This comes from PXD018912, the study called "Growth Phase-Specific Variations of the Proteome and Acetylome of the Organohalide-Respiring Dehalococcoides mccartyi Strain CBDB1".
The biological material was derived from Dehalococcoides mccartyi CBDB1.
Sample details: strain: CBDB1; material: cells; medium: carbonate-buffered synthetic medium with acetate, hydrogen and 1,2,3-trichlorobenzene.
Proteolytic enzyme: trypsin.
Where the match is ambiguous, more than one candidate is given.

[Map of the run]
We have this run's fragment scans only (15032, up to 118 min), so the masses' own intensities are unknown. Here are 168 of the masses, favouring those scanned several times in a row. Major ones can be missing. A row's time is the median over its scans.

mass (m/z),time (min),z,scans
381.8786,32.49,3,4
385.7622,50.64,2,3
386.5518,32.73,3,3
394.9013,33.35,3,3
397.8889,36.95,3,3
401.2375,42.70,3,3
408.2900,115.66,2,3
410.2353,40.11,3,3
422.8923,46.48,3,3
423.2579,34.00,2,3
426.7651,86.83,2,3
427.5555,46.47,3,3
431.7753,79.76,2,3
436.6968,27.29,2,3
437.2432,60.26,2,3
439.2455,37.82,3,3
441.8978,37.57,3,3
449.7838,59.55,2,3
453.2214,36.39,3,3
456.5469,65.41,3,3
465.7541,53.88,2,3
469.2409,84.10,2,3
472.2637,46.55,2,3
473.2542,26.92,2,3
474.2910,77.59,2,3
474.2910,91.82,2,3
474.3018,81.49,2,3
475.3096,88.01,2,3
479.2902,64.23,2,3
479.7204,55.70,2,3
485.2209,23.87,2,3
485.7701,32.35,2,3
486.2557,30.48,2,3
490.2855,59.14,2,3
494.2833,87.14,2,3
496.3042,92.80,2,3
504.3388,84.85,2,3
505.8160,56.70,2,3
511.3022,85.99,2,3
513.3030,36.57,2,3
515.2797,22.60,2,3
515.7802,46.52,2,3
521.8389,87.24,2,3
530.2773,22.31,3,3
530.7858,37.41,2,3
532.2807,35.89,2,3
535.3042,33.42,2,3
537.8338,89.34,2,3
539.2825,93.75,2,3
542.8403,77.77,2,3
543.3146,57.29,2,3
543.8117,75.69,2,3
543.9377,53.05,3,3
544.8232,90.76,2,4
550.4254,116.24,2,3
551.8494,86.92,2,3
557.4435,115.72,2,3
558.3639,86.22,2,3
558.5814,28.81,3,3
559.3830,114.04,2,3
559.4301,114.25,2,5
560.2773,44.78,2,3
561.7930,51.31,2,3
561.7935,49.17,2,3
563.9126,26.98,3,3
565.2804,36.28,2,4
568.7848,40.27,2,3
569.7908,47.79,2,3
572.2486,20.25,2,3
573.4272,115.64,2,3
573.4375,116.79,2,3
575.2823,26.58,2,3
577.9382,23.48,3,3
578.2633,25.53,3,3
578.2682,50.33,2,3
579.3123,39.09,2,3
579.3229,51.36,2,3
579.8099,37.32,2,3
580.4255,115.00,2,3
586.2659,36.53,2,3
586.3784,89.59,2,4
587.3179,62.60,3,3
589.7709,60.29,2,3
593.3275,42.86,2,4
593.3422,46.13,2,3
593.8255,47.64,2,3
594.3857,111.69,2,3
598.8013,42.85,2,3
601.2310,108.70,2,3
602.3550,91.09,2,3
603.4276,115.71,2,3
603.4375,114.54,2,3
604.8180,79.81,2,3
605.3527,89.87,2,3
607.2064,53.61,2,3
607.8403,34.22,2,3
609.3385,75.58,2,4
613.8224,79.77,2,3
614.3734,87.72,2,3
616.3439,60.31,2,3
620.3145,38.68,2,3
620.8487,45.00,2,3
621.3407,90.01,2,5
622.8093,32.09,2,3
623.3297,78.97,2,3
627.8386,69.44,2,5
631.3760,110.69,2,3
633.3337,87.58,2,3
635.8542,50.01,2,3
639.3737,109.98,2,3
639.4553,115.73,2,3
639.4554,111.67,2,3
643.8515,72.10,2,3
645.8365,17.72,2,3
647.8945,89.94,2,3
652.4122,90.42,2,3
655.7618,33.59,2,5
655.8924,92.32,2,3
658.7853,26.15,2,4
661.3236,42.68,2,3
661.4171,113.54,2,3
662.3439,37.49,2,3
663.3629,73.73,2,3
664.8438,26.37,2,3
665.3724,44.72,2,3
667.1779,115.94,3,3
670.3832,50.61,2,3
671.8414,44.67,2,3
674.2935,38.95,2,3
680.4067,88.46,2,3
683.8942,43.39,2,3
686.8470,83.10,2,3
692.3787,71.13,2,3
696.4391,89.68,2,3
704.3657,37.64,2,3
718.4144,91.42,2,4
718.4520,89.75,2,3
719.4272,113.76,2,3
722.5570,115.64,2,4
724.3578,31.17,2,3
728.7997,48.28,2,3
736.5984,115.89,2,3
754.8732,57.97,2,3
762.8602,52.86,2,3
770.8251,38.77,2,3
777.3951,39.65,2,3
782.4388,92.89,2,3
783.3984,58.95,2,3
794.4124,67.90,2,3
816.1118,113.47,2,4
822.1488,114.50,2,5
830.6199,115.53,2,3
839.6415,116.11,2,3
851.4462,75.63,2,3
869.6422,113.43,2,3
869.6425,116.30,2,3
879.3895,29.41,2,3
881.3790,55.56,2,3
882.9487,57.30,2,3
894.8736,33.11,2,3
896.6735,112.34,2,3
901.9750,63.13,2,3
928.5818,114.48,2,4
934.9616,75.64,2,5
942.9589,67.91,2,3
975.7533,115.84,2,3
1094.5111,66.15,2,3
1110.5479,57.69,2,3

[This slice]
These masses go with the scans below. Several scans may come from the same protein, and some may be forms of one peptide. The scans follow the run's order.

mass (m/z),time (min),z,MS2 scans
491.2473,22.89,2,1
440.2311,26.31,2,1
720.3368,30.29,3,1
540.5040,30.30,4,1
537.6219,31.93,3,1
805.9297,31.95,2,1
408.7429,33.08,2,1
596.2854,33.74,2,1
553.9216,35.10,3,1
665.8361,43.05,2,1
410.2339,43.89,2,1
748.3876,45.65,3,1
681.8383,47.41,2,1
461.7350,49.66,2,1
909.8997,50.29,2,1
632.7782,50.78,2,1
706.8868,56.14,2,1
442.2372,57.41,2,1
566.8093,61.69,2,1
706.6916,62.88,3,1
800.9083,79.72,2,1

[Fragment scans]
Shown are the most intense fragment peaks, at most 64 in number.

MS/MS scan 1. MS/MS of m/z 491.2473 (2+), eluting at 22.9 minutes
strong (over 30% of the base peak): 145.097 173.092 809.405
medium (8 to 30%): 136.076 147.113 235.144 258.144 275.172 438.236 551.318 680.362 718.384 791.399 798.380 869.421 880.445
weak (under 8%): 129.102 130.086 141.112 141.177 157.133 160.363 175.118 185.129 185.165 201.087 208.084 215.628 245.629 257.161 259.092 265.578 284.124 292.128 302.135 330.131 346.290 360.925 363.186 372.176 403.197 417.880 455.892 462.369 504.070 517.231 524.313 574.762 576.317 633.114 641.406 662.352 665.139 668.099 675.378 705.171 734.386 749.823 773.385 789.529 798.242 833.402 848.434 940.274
Peptide call: TAEELYQK
Estimated confidence: 0.99
Protein: Protein translocase subunit SecA (secA, Q3ZZG5)
Fragment annotation: 129.10 [y1-H2O], 130.09 [y1-NH3], 136.08 [imm(Y)], 145.10 [a2], 147.11 [y1], 173.09 [b2], 201.09 [internal AE], 257.16 [y2-H2O], 258.14 [y2-NH3], 259.09 [internal EE], 275.17 [y2], 284.12 [b3-H2O], 292.13 [internal YQ], 302.14 [b3], 330.13 [internal AEE], 372.18 [internal EEL], 438.24 [y3], 551.32 [y4], 662.35 [y5-H2O], 680.36 [y5], 791.40 [y6-H2O], 809.41 [y6], 880.45 [y7]

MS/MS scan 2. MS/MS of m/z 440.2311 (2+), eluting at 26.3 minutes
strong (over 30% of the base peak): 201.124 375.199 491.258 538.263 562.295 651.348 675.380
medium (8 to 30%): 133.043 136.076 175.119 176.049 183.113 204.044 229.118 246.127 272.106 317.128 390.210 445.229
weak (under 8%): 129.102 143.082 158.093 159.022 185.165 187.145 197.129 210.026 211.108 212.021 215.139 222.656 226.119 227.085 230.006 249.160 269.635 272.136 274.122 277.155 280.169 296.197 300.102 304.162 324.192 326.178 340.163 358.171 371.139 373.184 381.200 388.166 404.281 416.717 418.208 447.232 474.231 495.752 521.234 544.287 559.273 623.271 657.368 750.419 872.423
Peptide call: EVIYAER
Estimated confidence: 0.99
Protein: Protein translocase subunit SecA (secA, Q3ZZG5)
Fragment annotation: 136.08 [imm(Y)], 158.09 [y1-NH3], 175.12 [y1], 201.12 [a2], 211.11 [b2-H2O], 229.12 [b2], 249.16 [internal IY-CO], 269.64 [y4^2+], 277.16 [internal IY], 304.16 [y2], 324.19 [b3-H2O], 326.18 [y5^2+], 358.17 [y3-NH3], 375.20 [y3], 521.23 [y4-NH3], 538.26 [y4], 651.35 [y5], 750.42 [y6]

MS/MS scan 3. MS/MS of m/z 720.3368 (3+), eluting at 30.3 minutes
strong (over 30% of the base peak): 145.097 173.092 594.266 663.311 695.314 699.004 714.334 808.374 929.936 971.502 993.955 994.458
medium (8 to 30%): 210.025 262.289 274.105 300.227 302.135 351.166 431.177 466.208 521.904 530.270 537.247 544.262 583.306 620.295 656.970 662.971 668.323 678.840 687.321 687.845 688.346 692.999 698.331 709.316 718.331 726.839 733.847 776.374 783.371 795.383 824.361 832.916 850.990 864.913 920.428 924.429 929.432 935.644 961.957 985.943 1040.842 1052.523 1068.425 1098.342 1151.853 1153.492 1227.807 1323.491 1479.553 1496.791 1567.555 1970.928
Peptide call: TAEELYQKKEDETGAGSM[Oxidation]R
Estimated confidence: 0.99
Protein: Protein translocase subunit SecA (secA, Q3ZZG5)
Fragment annotation: 145.10 [a2], 173.09 [b2], 302.14 [b3], 431.18 [b4], 466.21 [y4], 530.27 [y6-CH4SO], 537.25 [y5], 544.26 [b5], 594.27 [y6], 662.97 [y17^3+], 663.31 [y17^3+ iso1], 668.32 [b11^2+], 695.31 [y7], 699.00 [parent-CH4SO^3+], 714.33 [parent-H2O^3+], 718.33 [y13-NH3^2+], 726.84 [y13^2+], 776.37 [y14-CH4SO^2+], 783.37 [b13^2+], 808.37 [y14^2+], 824.36 [y8], 832.92 [y15-CH4SO^2+], 864.91 [y15^2+], 920.43 [y16-H2O^2+], 929.43 [y16^2+], 929.94 [y16^2+ iso1], 961.96 [y17-CH4SO^2+], 993.96 [y17^2+], 994.46 [y17^2+ iso1], 1068.43 [y10]

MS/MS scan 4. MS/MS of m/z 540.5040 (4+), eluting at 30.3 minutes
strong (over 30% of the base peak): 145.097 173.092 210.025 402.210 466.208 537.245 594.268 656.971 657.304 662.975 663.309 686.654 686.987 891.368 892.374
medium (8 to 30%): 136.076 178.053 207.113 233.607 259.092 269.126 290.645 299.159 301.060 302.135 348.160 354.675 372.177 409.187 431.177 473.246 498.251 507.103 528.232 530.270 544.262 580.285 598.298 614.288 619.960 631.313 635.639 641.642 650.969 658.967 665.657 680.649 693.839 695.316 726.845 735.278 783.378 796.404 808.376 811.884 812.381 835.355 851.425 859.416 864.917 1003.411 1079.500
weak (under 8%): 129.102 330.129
The same neutral mass as scan 3, at another charge and at about the same time. Recurring here: scan 3's y4, y5, y6, y7, y13^2+, y14^2+, y15^2+ and y17^3+.
Peptide call: TAEELYQKKEDETGAGSM[Oxidation]R
Estimated confidence: 0.99
Protein: Protein translocase subunit SecA (secA, Q3ZZG5)
Fragment annotation: 136.08 [imm(Y)], 145.10 [a2], 173.09 [b2], 233.61 [y4^2+], 259.09 [internal EE], 269.13 [y5^2+], 302.14 [b3], 330.13 [internal AEE], 348.16 [y7^2+], 372.18 [internal EEL], 402.21 [y4-CH4SO], 409.19 [y3], 431.18 [b4], 466.21 [y4], 473.25 [y5-CH4SO], 530.27 [y6-CH4SO], 537.25 [y5], 544.26 [b5], 594.27 [y6], 619.96 [y16^3+], 631.31 [y7-CH4SO], 662.98 [y17^3+], 663.31 [y17^3+ iso1], 686.65 [y18^3+], 686.99 [y18^3+ iso1], 695.32 [y7], 726.85 [y13^2+], 783.38 [b13^2+], 808.38 [y14^2+], 811.88 [b14^2+], 812.38 [b14^2+ iso1], 864.92 [y15^2+]

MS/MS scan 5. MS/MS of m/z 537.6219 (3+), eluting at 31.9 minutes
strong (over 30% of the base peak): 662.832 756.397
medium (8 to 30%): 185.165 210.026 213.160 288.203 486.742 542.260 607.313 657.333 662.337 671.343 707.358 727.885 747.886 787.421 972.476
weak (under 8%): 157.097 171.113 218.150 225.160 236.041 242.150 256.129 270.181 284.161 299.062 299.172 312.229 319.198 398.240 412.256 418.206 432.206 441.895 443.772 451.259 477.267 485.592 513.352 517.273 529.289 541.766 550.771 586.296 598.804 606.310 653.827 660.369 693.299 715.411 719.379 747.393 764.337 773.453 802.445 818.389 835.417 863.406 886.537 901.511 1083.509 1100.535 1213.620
Peptide call: VGIQIQHQTESATAK
Estimated confidence: 0.99
Protein: Protein translocase subunit SecA (secA, Q3ZZG5)
Fragment annotation: 157.10 [b2], 171.11 [internal GI], 218.15 [y2], 242.15 [internal IQ], 270.18 [b3], 299.17 [internal GIQ], 319.20 [y3], 398.24 [b4], 412.26 [internal GIQI], 477.27 [y5], 485.59 [y13^3+], 486.74 [y9^2+], 541.77 [y10-H2O^2+], 542.26 [y10-NH3^2+], 550.77 [y10^2+], 598.80 [y11-NH3^2+], 606.31 [y6], 607.31 [y11^2+], 662.34 [y12-H2O^2+], 662.83 [y12-NH3^2+], 671.34 [y12^2+], 707.36 [y7], 727.89 [y13^2+], 747.39 [y14-H2O^2+], 747.89 [y14-NH3^2+], 756.40 [y14^2+], 818.39 [y8-NH3], 835.42 [y8], 972.48 [y9], 1083.51 [y10-NH3], 1100.54 [y10], 1213.62 [y11]
Likely co-fragmented peptide: STILEKDIR, charge 2, m/z 537.81; its peaks: 288.20 [y2], 660.37 [y5], 773.45 [y6], 787.42 [b7], 886.54 [y7]

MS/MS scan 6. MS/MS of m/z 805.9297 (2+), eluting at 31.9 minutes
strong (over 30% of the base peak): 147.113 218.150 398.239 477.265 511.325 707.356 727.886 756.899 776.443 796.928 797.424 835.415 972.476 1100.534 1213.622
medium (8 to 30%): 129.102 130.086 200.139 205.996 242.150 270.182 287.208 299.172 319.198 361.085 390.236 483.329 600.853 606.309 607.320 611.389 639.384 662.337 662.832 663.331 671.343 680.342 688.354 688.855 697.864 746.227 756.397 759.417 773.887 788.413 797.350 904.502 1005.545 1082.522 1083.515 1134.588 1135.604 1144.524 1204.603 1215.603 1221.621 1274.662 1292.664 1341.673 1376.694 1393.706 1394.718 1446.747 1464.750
Same neutral mass as scan 5, at another charge and at about the same time. Shared peaks include that scan's y8, y9, y10, y11, y11^2+, y12^2+, y13^2+ and y14^2+.
Peptide call: VGIQIQHQTESATAK
Estimated confidence: 0.99
Protein: Protein translocase subunit SecA (secA, Q3ZZG5)
Fragment annotation: 129.10 [a2], 130.09 [y1-NH3], 147.11 [y1], 200.14 [y2-H2O], 218.15 [y2], 242.15 [internal IQ], 270.18 [b3], 299.17 [internal GIQ], 319.20 [y3], 390.24 [y4], 398.24 [b4], 477.27 [y5], 483.33 [a5], 511.33 [b5], 606.31 [y6], 607.32 [y11^2+], 611.39 [a6], 639.38 [b6], 662.34 [y12-H2O^2+], 662.83 [y12-NH3^2+], 663.33 [y12-NH3^2+ iso1], 671.34 [y12^2+], 688.35 [b13-H2O^2+], 688.86 [b13-NH3^2+], 707.36 [y7], 727.89 [y13^2+], 756.40 [y14^2+], 756.90 [y14^2+ iso1], 759.42 [b7-NH3], 776.44 [b7], 796.93 [parent-H2O^2+], 797.42 [parent-NH3^2+], 835.42 [y8], 904.50 [b8], 972.48 [y9], 1005.55 [b9], 1082.52 [y10-H2O], 1083.52 [y10-NH3], 1100.53 [y10], 1134.59 [b10], 1204.60 [b11-NH3], 1213.62 [y11], 1221.62 [b11], 1274.66 [b12-H2O], 1292.66 [b12], 1341.67 [y12], 1376.69 [b13-NH3], 1393.71 [b13], 1394.72 [b13 iso1], 1446.75 [b14-H2O], 1464.75 [b14]

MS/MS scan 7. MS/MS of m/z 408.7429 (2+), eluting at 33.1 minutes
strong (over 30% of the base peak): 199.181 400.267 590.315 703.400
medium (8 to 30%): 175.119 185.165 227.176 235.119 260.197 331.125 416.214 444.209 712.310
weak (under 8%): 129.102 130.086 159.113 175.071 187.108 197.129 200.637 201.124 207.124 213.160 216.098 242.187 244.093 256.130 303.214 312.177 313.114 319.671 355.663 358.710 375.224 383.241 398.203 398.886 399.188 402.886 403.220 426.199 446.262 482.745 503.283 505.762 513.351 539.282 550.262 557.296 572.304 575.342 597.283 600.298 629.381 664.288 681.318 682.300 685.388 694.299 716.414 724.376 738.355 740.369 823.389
Peptide call: ILSGADLK
Estimated confidence: 0.90
Protein: Protein translocase subunit SecA (secA, Q3ZZG5)
Fragment annotation: 129.10 [y1-H2O], 130.09 [y1-NH3], 199.18 [a2], 201.12 [internal LS], 216.10 [internal SGA], 227.18 [b2], 242.19 [y2-H2O], 244.09 [internal GAD], 260.20 [y2], 331.13 [internal SGAD], 375.22 [y3], 446.26 [y4], 503.28 [y5], 539.28 [b6-H2O], 557.30 [b6], 572.30 [y6-H2O], 590.32 [y6], 685.39 [y7-H2O], 703.40 [y7]

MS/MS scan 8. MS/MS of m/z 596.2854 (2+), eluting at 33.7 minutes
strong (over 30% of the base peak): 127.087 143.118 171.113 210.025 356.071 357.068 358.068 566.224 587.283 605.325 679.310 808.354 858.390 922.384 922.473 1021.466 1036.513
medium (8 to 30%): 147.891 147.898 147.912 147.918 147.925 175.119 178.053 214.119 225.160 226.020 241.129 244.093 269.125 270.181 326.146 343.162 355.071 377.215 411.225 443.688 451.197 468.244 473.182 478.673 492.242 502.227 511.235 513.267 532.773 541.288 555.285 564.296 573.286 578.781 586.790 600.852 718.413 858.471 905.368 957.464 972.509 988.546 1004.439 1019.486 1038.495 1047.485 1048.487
Peptide call: AVVNEIDEM[Oxidation]R
Estimated confidence: 0.99
Protein: Protein translocase subunit SecA (secA, Q3ZZG5)
Fragment annotation: 143.12 [a2], 171.11 [b2], 175.12 [y1], 270.18 [b3], 343.16 [internal VNE], 451.20 [y3], 502.23 [y8-H2O^2+], 511.24 [y8^2+], 513.27 [b5], 566.22 [y4], 587.28 [parent-H2O^2+], 679.31 [y5], 808.35 [y6], 905.37 [y7-NH3], 957.46 [y8-CH4SO], 1004.44 [y8-NH3], 1021.47 [y8]

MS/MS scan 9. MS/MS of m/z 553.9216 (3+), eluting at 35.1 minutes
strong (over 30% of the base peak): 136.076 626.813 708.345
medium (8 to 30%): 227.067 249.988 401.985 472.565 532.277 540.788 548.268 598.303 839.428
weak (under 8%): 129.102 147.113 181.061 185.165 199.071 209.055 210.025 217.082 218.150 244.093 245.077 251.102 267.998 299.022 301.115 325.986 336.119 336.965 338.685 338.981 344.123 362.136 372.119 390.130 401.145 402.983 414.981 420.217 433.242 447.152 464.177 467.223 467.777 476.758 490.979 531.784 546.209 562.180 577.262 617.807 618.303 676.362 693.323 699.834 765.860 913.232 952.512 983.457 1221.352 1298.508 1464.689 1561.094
Peptide call: EDYGDQIYKDQSAK
Estimated confidence: 0.99
Protein: Protein translocase subunit SecA (secA, Q3ZZG5)
Fragment annotation: 129.10 [y1-H2O], 136.08 [imm(Y)], 147.11 [y1], 217.08 [a2], 218.15 [y2], 227.07 [b2-H2O], 244.09 [internal DQ], 245.08 [b2], 301.12 [internal GDQ], 336.12 [internal DYG], 338.69 [y6^2+], 390.13 [b3-H2O], 420.22 [y7^2+], 433.24 [y4], 447.15 [b4-H2O], 464.18 [internal YGDQ], 472.57 [y12^3+], 476.76 [y8^2+], 531.78 [y9-H2O^2+], 532.28 [y9-NH3^2+], 540.79 [y9^2+], 548.27 [y5], 562.18 [b5-H2O], 598.30 [y10^2+], 617.81 [y11-H2O^2+], 618.30 [y11-NH3^2+], 626.81 [y11^2+], 676.36 [y6], 699.83 [y12-NH3^2+], 708.35 [y12^2+], 765.86 [y13^2+], 839.43 [y7], 952.51 [y8]

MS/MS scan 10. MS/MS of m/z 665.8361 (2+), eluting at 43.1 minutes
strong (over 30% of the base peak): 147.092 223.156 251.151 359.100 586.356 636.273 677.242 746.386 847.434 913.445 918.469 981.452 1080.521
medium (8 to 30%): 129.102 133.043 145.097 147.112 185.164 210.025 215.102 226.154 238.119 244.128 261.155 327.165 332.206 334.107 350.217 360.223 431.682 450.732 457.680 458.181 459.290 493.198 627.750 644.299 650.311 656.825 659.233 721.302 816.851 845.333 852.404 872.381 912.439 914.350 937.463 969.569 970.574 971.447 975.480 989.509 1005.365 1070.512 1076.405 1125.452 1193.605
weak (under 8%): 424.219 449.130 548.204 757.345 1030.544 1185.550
Peptide call: HLVEYDDVVNK
Estimated confidence: 0.99
Protein: Protein translocase subunit SecA (secA, Q3ZZG5)
Fragment annotation: 129.10 [y1-H2O], 147.11 [y1], 223.16 [a2], 244.13 [y2-NH3], 251.15 [b2], 261.16 [y2], 332.21 [b3-H2O], 350.22 [b3], 360.22 [y3], 459.29 [y4], 656.83 [parent-H2O^2+], 757.35 [b6], 852.40 [y7], 872.38 [b7], 971.45 [b8], 981.45 [y8], 1070.51 [b9], 1080.52 [y9], 1193.61 [y10]
Likely co-fragmented peptide: VDEGM[Oxidation]EPAC[Carbamidomethyl]AATC[Carbamidomethyl]PTGAIK, charge 3, m/z 665.29; its peaks: 215.10 [b2], 548.20 [b5], 586.36 [y6], 677.24 [b6], 746.39 [y7], 845.33 [b8], 847.43 [y8], 918.47 [y9], 989.51 [y10], 1005.37 [b9], 1076.41 [b10]

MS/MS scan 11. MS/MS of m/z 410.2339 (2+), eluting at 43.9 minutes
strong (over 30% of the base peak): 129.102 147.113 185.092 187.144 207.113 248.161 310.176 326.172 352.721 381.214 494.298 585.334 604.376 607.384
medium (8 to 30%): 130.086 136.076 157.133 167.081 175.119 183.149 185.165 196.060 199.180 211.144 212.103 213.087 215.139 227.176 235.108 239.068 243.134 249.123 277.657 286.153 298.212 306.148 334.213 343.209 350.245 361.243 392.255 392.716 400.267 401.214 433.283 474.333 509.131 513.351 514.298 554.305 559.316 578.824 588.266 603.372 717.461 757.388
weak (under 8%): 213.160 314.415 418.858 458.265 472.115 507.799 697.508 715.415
Peptide call: DPLIAYK
Estimated confidence: 0.99
Protein: Protein translocase subunit SecA (secA, Q3ZZG5)
Fragment annotation: 129.10 [y1-H2O], 130.09 [y1-NH3], 136.08 [imm(Y)], 147.11 [y1], 185.09 [a2], 213.09 [b2], 298.21 [internal LIA], 310.18 [y2], 326.17 [b3], 352.72 [y6^2+], 381.21 [y3], 494.30 [y4], 607.38 [y5]

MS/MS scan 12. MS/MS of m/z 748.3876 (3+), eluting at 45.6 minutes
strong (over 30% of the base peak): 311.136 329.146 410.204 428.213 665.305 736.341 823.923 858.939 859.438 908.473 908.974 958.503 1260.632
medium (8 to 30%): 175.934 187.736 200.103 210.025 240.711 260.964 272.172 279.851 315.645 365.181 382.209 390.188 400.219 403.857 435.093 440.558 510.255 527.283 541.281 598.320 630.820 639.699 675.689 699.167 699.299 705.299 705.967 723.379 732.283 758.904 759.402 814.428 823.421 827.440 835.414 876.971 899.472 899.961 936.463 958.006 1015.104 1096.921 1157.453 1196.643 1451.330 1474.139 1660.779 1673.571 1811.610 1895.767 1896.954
Peptide call: EAQVVAEAGKPGAVTVATNM[Oxidation]AGR
Estimated confidence: 0.99
Protein: Protein translocase subunit SecA (secA, Q3ZZG5)
Fragment annotation: 200.10 [internal AQ], 311.14 [b3-H2O], 329.15 [b3], 400.22 [a4], 410.20 [b4-H2O], 428.21 [b4], 510.26 [b5-NH3], 527.28 [b5], 598.32 [b6], 630.82 [y13^2+], 665.31 [y6], 723.38 [y15^2+], 736.34 [y7], 758.90 [y16^2+], 759.40 [y16^2+ iso1], 823.42 [y17^2+], 823.92 [y17^2+ iso1], 835.41 [y8], 858.94 [y18^2+], 859.44 [y18^2+ iso1], 899.47 [y19-H2O^2+], 899.96 [y19-NH3^2+], 908.47 [y19^2+], 908.97 [y19^2+ iso1], 936.46 [y9], 958.01 [y20^2+], 958.50 [y20^2+ iso1], 1196.64 [y13-CH4SO], 1260.63 [y13]

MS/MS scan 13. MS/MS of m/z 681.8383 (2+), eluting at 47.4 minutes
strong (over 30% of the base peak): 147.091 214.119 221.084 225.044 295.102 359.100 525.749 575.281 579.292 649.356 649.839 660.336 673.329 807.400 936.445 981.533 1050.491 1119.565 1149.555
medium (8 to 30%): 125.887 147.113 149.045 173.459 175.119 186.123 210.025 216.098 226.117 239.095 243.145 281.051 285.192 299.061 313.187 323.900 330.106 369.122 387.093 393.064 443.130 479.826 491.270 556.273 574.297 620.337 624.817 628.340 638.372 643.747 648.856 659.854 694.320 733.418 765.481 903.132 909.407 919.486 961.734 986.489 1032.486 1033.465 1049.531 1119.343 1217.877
Peptide call: [Carbamyl]-AVVNEIDEM[Oxidation]RK
Estimated confidence: 0.85
Protein: Protein translocase subunit SecA (secA, Q3ZZG5)
Fragment annotation: 147.11 [y1], 186.12 [a2], 214.12 [b2], 285.19 [a3], 313.19 [b3], 525.75 [y8^2+], 556.27 [b5], 575.28 [y9^2+], 579.29 [y4], 624.82 [y10^2+], 649.84 [parent-CH4SO^2+], 673.33 [parent-NH3^2+], 694.32 [y5], 807.40 [y6], 936.45 [y7], 986.49 [y8-CH4SO], 1032.49 [y8-H2O], 1033.47 [y8-NH3], 1050.49 [y8], 1149.56 [y9]

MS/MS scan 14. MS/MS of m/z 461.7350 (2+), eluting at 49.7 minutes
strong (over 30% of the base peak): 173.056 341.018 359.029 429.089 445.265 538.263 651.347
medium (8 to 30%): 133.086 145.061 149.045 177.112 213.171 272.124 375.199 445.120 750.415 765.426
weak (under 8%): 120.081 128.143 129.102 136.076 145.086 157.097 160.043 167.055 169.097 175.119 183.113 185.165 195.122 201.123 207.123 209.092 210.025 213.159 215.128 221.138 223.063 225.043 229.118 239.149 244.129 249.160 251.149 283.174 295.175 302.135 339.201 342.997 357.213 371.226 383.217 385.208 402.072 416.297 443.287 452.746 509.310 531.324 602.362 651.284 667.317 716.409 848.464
Compared with scan 2, this peptide measures about 43.01 Da heavier. Shared peaks include that scan's y1, y3, y4, y5 and y6. Moved by the same mass: scan 2's b2 to 272.12.
Peptide call: [Carbamyl]-EVIYAER
Estimated confidence: 0.90
Protein: Protein translocase subunit SecA (secA, Q3ZZG5)
Fragment annotation: 136.08 [imm(Y)], 145.06 [a1], 173.06 [b1], 175.12 [y1], 244.13 [a2], 272.12 [b2], 357.21 [a3], 375.20 [y3], 385.21 [b3], 538.26 [y4], 651.35 [y5], 750.42 [y6]

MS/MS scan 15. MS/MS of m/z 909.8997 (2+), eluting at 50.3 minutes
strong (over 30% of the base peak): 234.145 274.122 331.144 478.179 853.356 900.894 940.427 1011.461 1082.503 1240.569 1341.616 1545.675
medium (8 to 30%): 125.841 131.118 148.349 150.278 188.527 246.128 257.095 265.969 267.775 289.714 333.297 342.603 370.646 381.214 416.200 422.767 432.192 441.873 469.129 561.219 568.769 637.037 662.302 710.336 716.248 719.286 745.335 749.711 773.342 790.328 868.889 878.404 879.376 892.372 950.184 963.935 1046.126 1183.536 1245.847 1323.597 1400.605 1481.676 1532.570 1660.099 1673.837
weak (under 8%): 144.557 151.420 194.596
Peptide call: LC[Carbamidomethyl]GM[Oxidation]TGTAATEAEEFSK
Estimated confidence: 0.99
Protein: Protein translocase subunit SecA (secA, Q3ZZG5)
Fragment annotation: 234.15 [y2], 246.13 [a2], 274.12 [b2], 331.14 [b3], 381.21 [y3], 478.18 [b4], 561.22 [b5-H2O], 662.30 [y13-H2O^2+], 710.34 [y6], 719.29 [b7-H2O], 773.34 [y15^2+], 790.33 [b8-H2O], 853.36 [y16^2+], 879.38 [b9], 900.89 [parent-H2O^2+], 940.43 [y8], 1011.46 [y9], 1082.50 [y10], 1240.57 [y12], 1323.60 [y13-H2O], 1341.62 [y13], 1481.68 [y15-CH4SO], 1545.68 [y15]

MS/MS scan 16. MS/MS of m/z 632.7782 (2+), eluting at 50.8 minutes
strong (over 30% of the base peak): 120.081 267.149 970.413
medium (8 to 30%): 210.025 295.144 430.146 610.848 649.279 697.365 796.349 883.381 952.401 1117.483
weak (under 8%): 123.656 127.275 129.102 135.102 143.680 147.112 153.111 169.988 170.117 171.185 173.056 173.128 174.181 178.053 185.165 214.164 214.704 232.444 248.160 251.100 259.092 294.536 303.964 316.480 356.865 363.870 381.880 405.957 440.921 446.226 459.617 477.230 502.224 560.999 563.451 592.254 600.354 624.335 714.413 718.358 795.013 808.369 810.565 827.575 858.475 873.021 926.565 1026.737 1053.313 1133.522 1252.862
Peptide call: FFSSFGDSNEK
Estimated confidence: 0.99
Protein: Protein translocase subunit SecA (secA, Q3ZZG5)
Fragment annotation: 120.08 [imm(F)], 129.10 [y1-H2O], 147.11 [y1], 173.06 [internal GD], 267.15 [a2], 295.14 [b2], 477.23 [y4], 592.25 [y5], 649.28 [y6], 796.35 [y7], 883.38 [y8], 952.40 [y9-H2O], 970.41 [y9], 1117.48 [y10]

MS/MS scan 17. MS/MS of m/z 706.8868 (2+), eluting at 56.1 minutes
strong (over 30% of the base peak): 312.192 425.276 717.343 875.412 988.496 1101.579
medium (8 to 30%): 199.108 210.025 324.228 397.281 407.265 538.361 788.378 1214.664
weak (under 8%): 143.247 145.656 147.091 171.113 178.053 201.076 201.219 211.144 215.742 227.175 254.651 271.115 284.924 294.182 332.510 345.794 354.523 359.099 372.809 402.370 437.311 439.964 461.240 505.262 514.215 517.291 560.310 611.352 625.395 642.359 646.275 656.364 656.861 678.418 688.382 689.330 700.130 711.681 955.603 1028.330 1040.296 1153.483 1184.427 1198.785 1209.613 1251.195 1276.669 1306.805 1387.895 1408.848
Peptide call: TPLIISAPDTEAGK
Estimated confidence: 0.99
Protein: Protein translocase subunit SecA (secA, Q3ZZG5)
Fragment annotation: 171.11 [a2], 199.11 [b2], 211.14 [internal PL], 227.18 [internal LI], 294.18 [b3-H2O], 312.19 [b3], 324.23 [internal PLI], 397.28 [a4], 407.27 [b4-H2O], 425.28 [b4], 437.31 [internal PLII], 505.26 [y5], 514.22 [internal PDTEA], 538.36 [b5], 625.40 [b6], 656.36 [y13^2+], 656.86 [y13^2+ iso1], 678.42 [b7-H2O], 717.34 [y7], 788.38 [y8], 875.41 [y9], 988.50 [y10], 1101.58 [y11], 1214.66 [y12]

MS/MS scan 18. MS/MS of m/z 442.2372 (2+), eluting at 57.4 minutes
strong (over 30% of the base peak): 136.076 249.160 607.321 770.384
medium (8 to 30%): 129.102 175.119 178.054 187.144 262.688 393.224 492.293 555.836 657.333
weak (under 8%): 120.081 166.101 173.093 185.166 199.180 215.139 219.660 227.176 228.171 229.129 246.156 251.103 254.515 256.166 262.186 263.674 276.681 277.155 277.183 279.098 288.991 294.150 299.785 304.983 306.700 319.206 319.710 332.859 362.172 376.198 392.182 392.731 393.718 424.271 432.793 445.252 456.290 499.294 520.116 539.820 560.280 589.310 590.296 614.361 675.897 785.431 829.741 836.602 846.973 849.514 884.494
Peptide call: LYDVFAR
Estimated confidence: 0.99
Protein: Protein translocase subunit SecA (secA, Q3ZZG5)
Fragment annotation: 120.08 [imm(F)], 136.08 [imm(Y)], 175.12 [y1], 229.13 [y2-NH3], 246.16 [y2], 249.16 [a2], 251.10 [internal YD-CO], 277.16 [b2], 279.10 [internal YD], 362.17 [internal DVF], 376.20 [y3-NH3], 392.18 [b3], 393.22 [y3], 492.29 [y4], 589.31 [y5-H2O], 590.30 [y5-NH3], 607.32 [y5], 770.38 [y6]
Likely co-fragmented peptide: TLLLVKPDGVNR, charge 3, m/z 442.27; its peaks: 215.14 [b2], 445.25 [y4], 560.28 [y5], 657.33 [y6], 785.43 [y7], 884.49 [y8]

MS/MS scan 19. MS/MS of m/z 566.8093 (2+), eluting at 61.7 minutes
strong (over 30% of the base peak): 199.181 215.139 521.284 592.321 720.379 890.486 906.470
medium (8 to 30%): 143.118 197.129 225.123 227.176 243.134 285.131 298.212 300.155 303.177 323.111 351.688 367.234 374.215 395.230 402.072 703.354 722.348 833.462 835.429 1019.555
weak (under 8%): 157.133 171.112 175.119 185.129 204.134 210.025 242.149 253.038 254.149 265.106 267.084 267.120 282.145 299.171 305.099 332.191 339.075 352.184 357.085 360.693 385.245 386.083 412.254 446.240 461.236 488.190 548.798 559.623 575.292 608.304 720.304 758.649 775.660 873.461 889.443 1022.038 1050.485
Peptide call: EIGLQAFAQR
Estimated confidence: 0.99
Protein: Protein translocase subunit SecA (secA, Q3ZZG5)
Fragment annotation: 143.12 [internal IG-CO], 171.11 [internal IG], 175.12 [y1], 215.14 [a2], 225.12 [b2-H2O], 242.15 [internal LQ], 243.13 [b2], 282.15 [b3-H2O], 299.17 [internal GLQ], 300.16 [b3], 303.18 [y2], 352.18 [y6-NH3^2+], 360.69 [y6^2+], 374.22 [y3], 395.23 [b4-H2O], 412.25 [internal IGLQ], 521.28 [y4], 575.29 [y5-NH3], 592.32 [y5], 703.35 [y6-NH3], 720.38 [y6], 833.46 [y7], 873.46 [y8-NH3], 890.49 [y8]
Likely co-fragmented peptide: IIALNFEQGK, charge 2, m/z 566.82; its peaks: 204.13 [y2], 227.18 [b2], 298.21 [b3], 332.19 [y3], 461.24 [y4], 608.30 [y5], 722.35 [y6], 835.43 [y7], 906.47 [y8], 1019.56 [y9]

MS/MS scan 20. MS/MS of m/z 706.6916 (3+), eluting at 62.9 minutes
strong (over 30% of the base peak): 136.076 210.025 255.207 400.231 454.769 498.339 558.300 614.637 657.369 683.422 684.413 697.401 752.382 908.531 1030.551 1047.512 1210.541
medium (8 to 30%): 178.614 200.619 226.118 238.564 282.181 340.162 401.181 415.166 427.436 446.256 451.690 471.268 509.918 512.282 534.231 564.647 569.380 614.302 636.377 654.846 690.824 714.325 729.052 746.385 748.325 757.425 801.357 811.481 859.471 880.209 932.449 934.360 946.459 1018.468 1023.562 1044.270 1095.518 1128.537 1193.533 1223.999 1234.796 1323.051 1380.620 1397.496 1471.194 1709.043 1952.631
Peptide call: EGVM[Oxidation]KGNSLYDPQNAPLIR
Estimated confidence: 0.90
Protein: Protein translocase subunit SecA (secA, Q3ZZG5)
Fragment annotation: 136.08 [imm(Y)], 282.18 [internal APL], 340.16 [internal PQN], 401.18 [b8-H2O^2+], 415.17 [b4-H2O], 446.26 [y8-NH3^2+], 454.77 [y8^2+], 498.34 [y4], 512.28 [y9^2+], 569.38 [y5], 683.42 [y6], 714.33 [b7-H2O], 801.36 [b8-H2O], 811.48 [y7], 908.53 [y8], 932.45 [b9], 1023.56 [y9], 1095.52 [b10], 1210.54 [b11]

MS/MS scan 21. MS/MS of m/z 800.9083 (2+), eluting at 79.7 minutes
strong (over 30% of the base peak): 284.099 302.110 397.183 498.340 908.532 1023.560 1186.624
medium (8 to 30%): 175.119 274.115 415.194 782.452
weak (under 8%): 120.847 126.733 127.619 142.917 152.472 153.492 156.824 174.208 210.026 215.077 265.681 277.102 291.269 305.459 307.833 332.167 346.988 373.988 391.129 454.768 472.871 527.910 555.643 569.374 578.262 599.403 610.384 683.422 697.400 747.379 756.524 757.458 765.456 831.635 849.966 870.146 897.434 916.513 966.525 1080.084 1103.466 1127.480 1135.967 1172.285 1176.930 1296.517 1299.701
Relative to scan 20, the neutral mass is about 517.25 Da lighter. Shared peaks include scan 20's y4, y5, y6, y8, y8^2+ and y9. Shifted by that mass: scan 20's b9 to 415.19 (b4 here), b10 to 578.26 (b5 here).
Peptide call: [Carbamyl]-GNSLYDPQNAPLIR
Estimated confidence: 0.85
Protein: Protein translocase subunit SecA (secA, Q3ZZG5)
Fragment annotation: 175.12 [y1], 215.08 [b2], 274.12 [a3], 284.10 [b3-H2O], 302.11 [b3], 397.18 [b4-H2O], 415.19 [b4], 454.77 [y8^2+], 498.34 [y4], 569.37 [y5], 578.26 [b5], 683.42 [y6], 908.53 [y8], 1023.56 [y9], 1103.47 [b10], 1186.62 [y10], 1299.70 [y11]

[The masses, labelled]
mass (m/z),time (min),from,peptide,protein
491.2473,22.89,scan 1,TAEELYQK,secA
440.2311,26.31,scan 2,EVIYAER,secA
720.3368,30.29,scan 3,TAEELYQKKEDETGAGSM[Oxidation]R,secA
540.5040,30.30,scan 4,TAEELYQKKEDETGAGSM[Oxidation]R,secA
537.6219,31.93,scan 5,VGIQIQHQTESATAK,secA
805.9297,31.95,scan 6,VGIQIQHQTESATAK,secA
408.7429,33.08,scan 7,ILSGADLK,secA
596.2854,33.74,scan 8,AVVNEIDEM[Oxidation]R,secA
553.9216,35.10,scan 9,EDYGDQIYKDQSAK,secA
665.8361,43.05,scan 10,HLVEYDDVVNK,secA
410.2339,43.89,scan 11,DPLIAYK,secA
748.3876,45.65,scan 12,EAQVVAEAGKPGAVTVATNM[Oxidation]AGR,secA
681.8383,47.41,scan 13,[Carbamyl]-AVVNEIDEM[Oxidation]RK,secA
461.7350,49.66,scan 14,[Carbamyl]-EVIYAER,secA
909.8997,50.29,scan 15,LC[Carbamidomethyl]GM[Oxidation]TGTAATEAEEFSK,secA
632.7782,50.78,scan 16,FFSSFGDSNEK,secA
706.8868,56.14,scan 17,TPLIISAPDTEAGK,secA
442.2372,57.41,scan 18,LYDVFAR,secA
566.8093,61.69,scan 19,EIGLQAFAQR,secA
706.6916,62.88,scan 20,EGVM[Oxidation]KGNSLYDPQNAPLIR,secA
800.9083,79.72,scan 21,[Carbamyl]-GNSLYDPQNAPLIR,secA

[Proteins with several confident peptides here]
- Scans 1, 2, 3, 4, 5, 6, 7, 8, 9, 10, 11, 12, 13, 14, 15, 16, 17, 18, 19, 20 and 21: 18 peptides of Protein translocase subunit SecA (secA, Q3ZZG5). These scans cover residues 4-14, 296-316, 353-371, 450-466, 484-497, 500-510, 550-572, 697-707, 710-716, 719-726, 792-810, 838-854 and 879-893 of its 952 residues.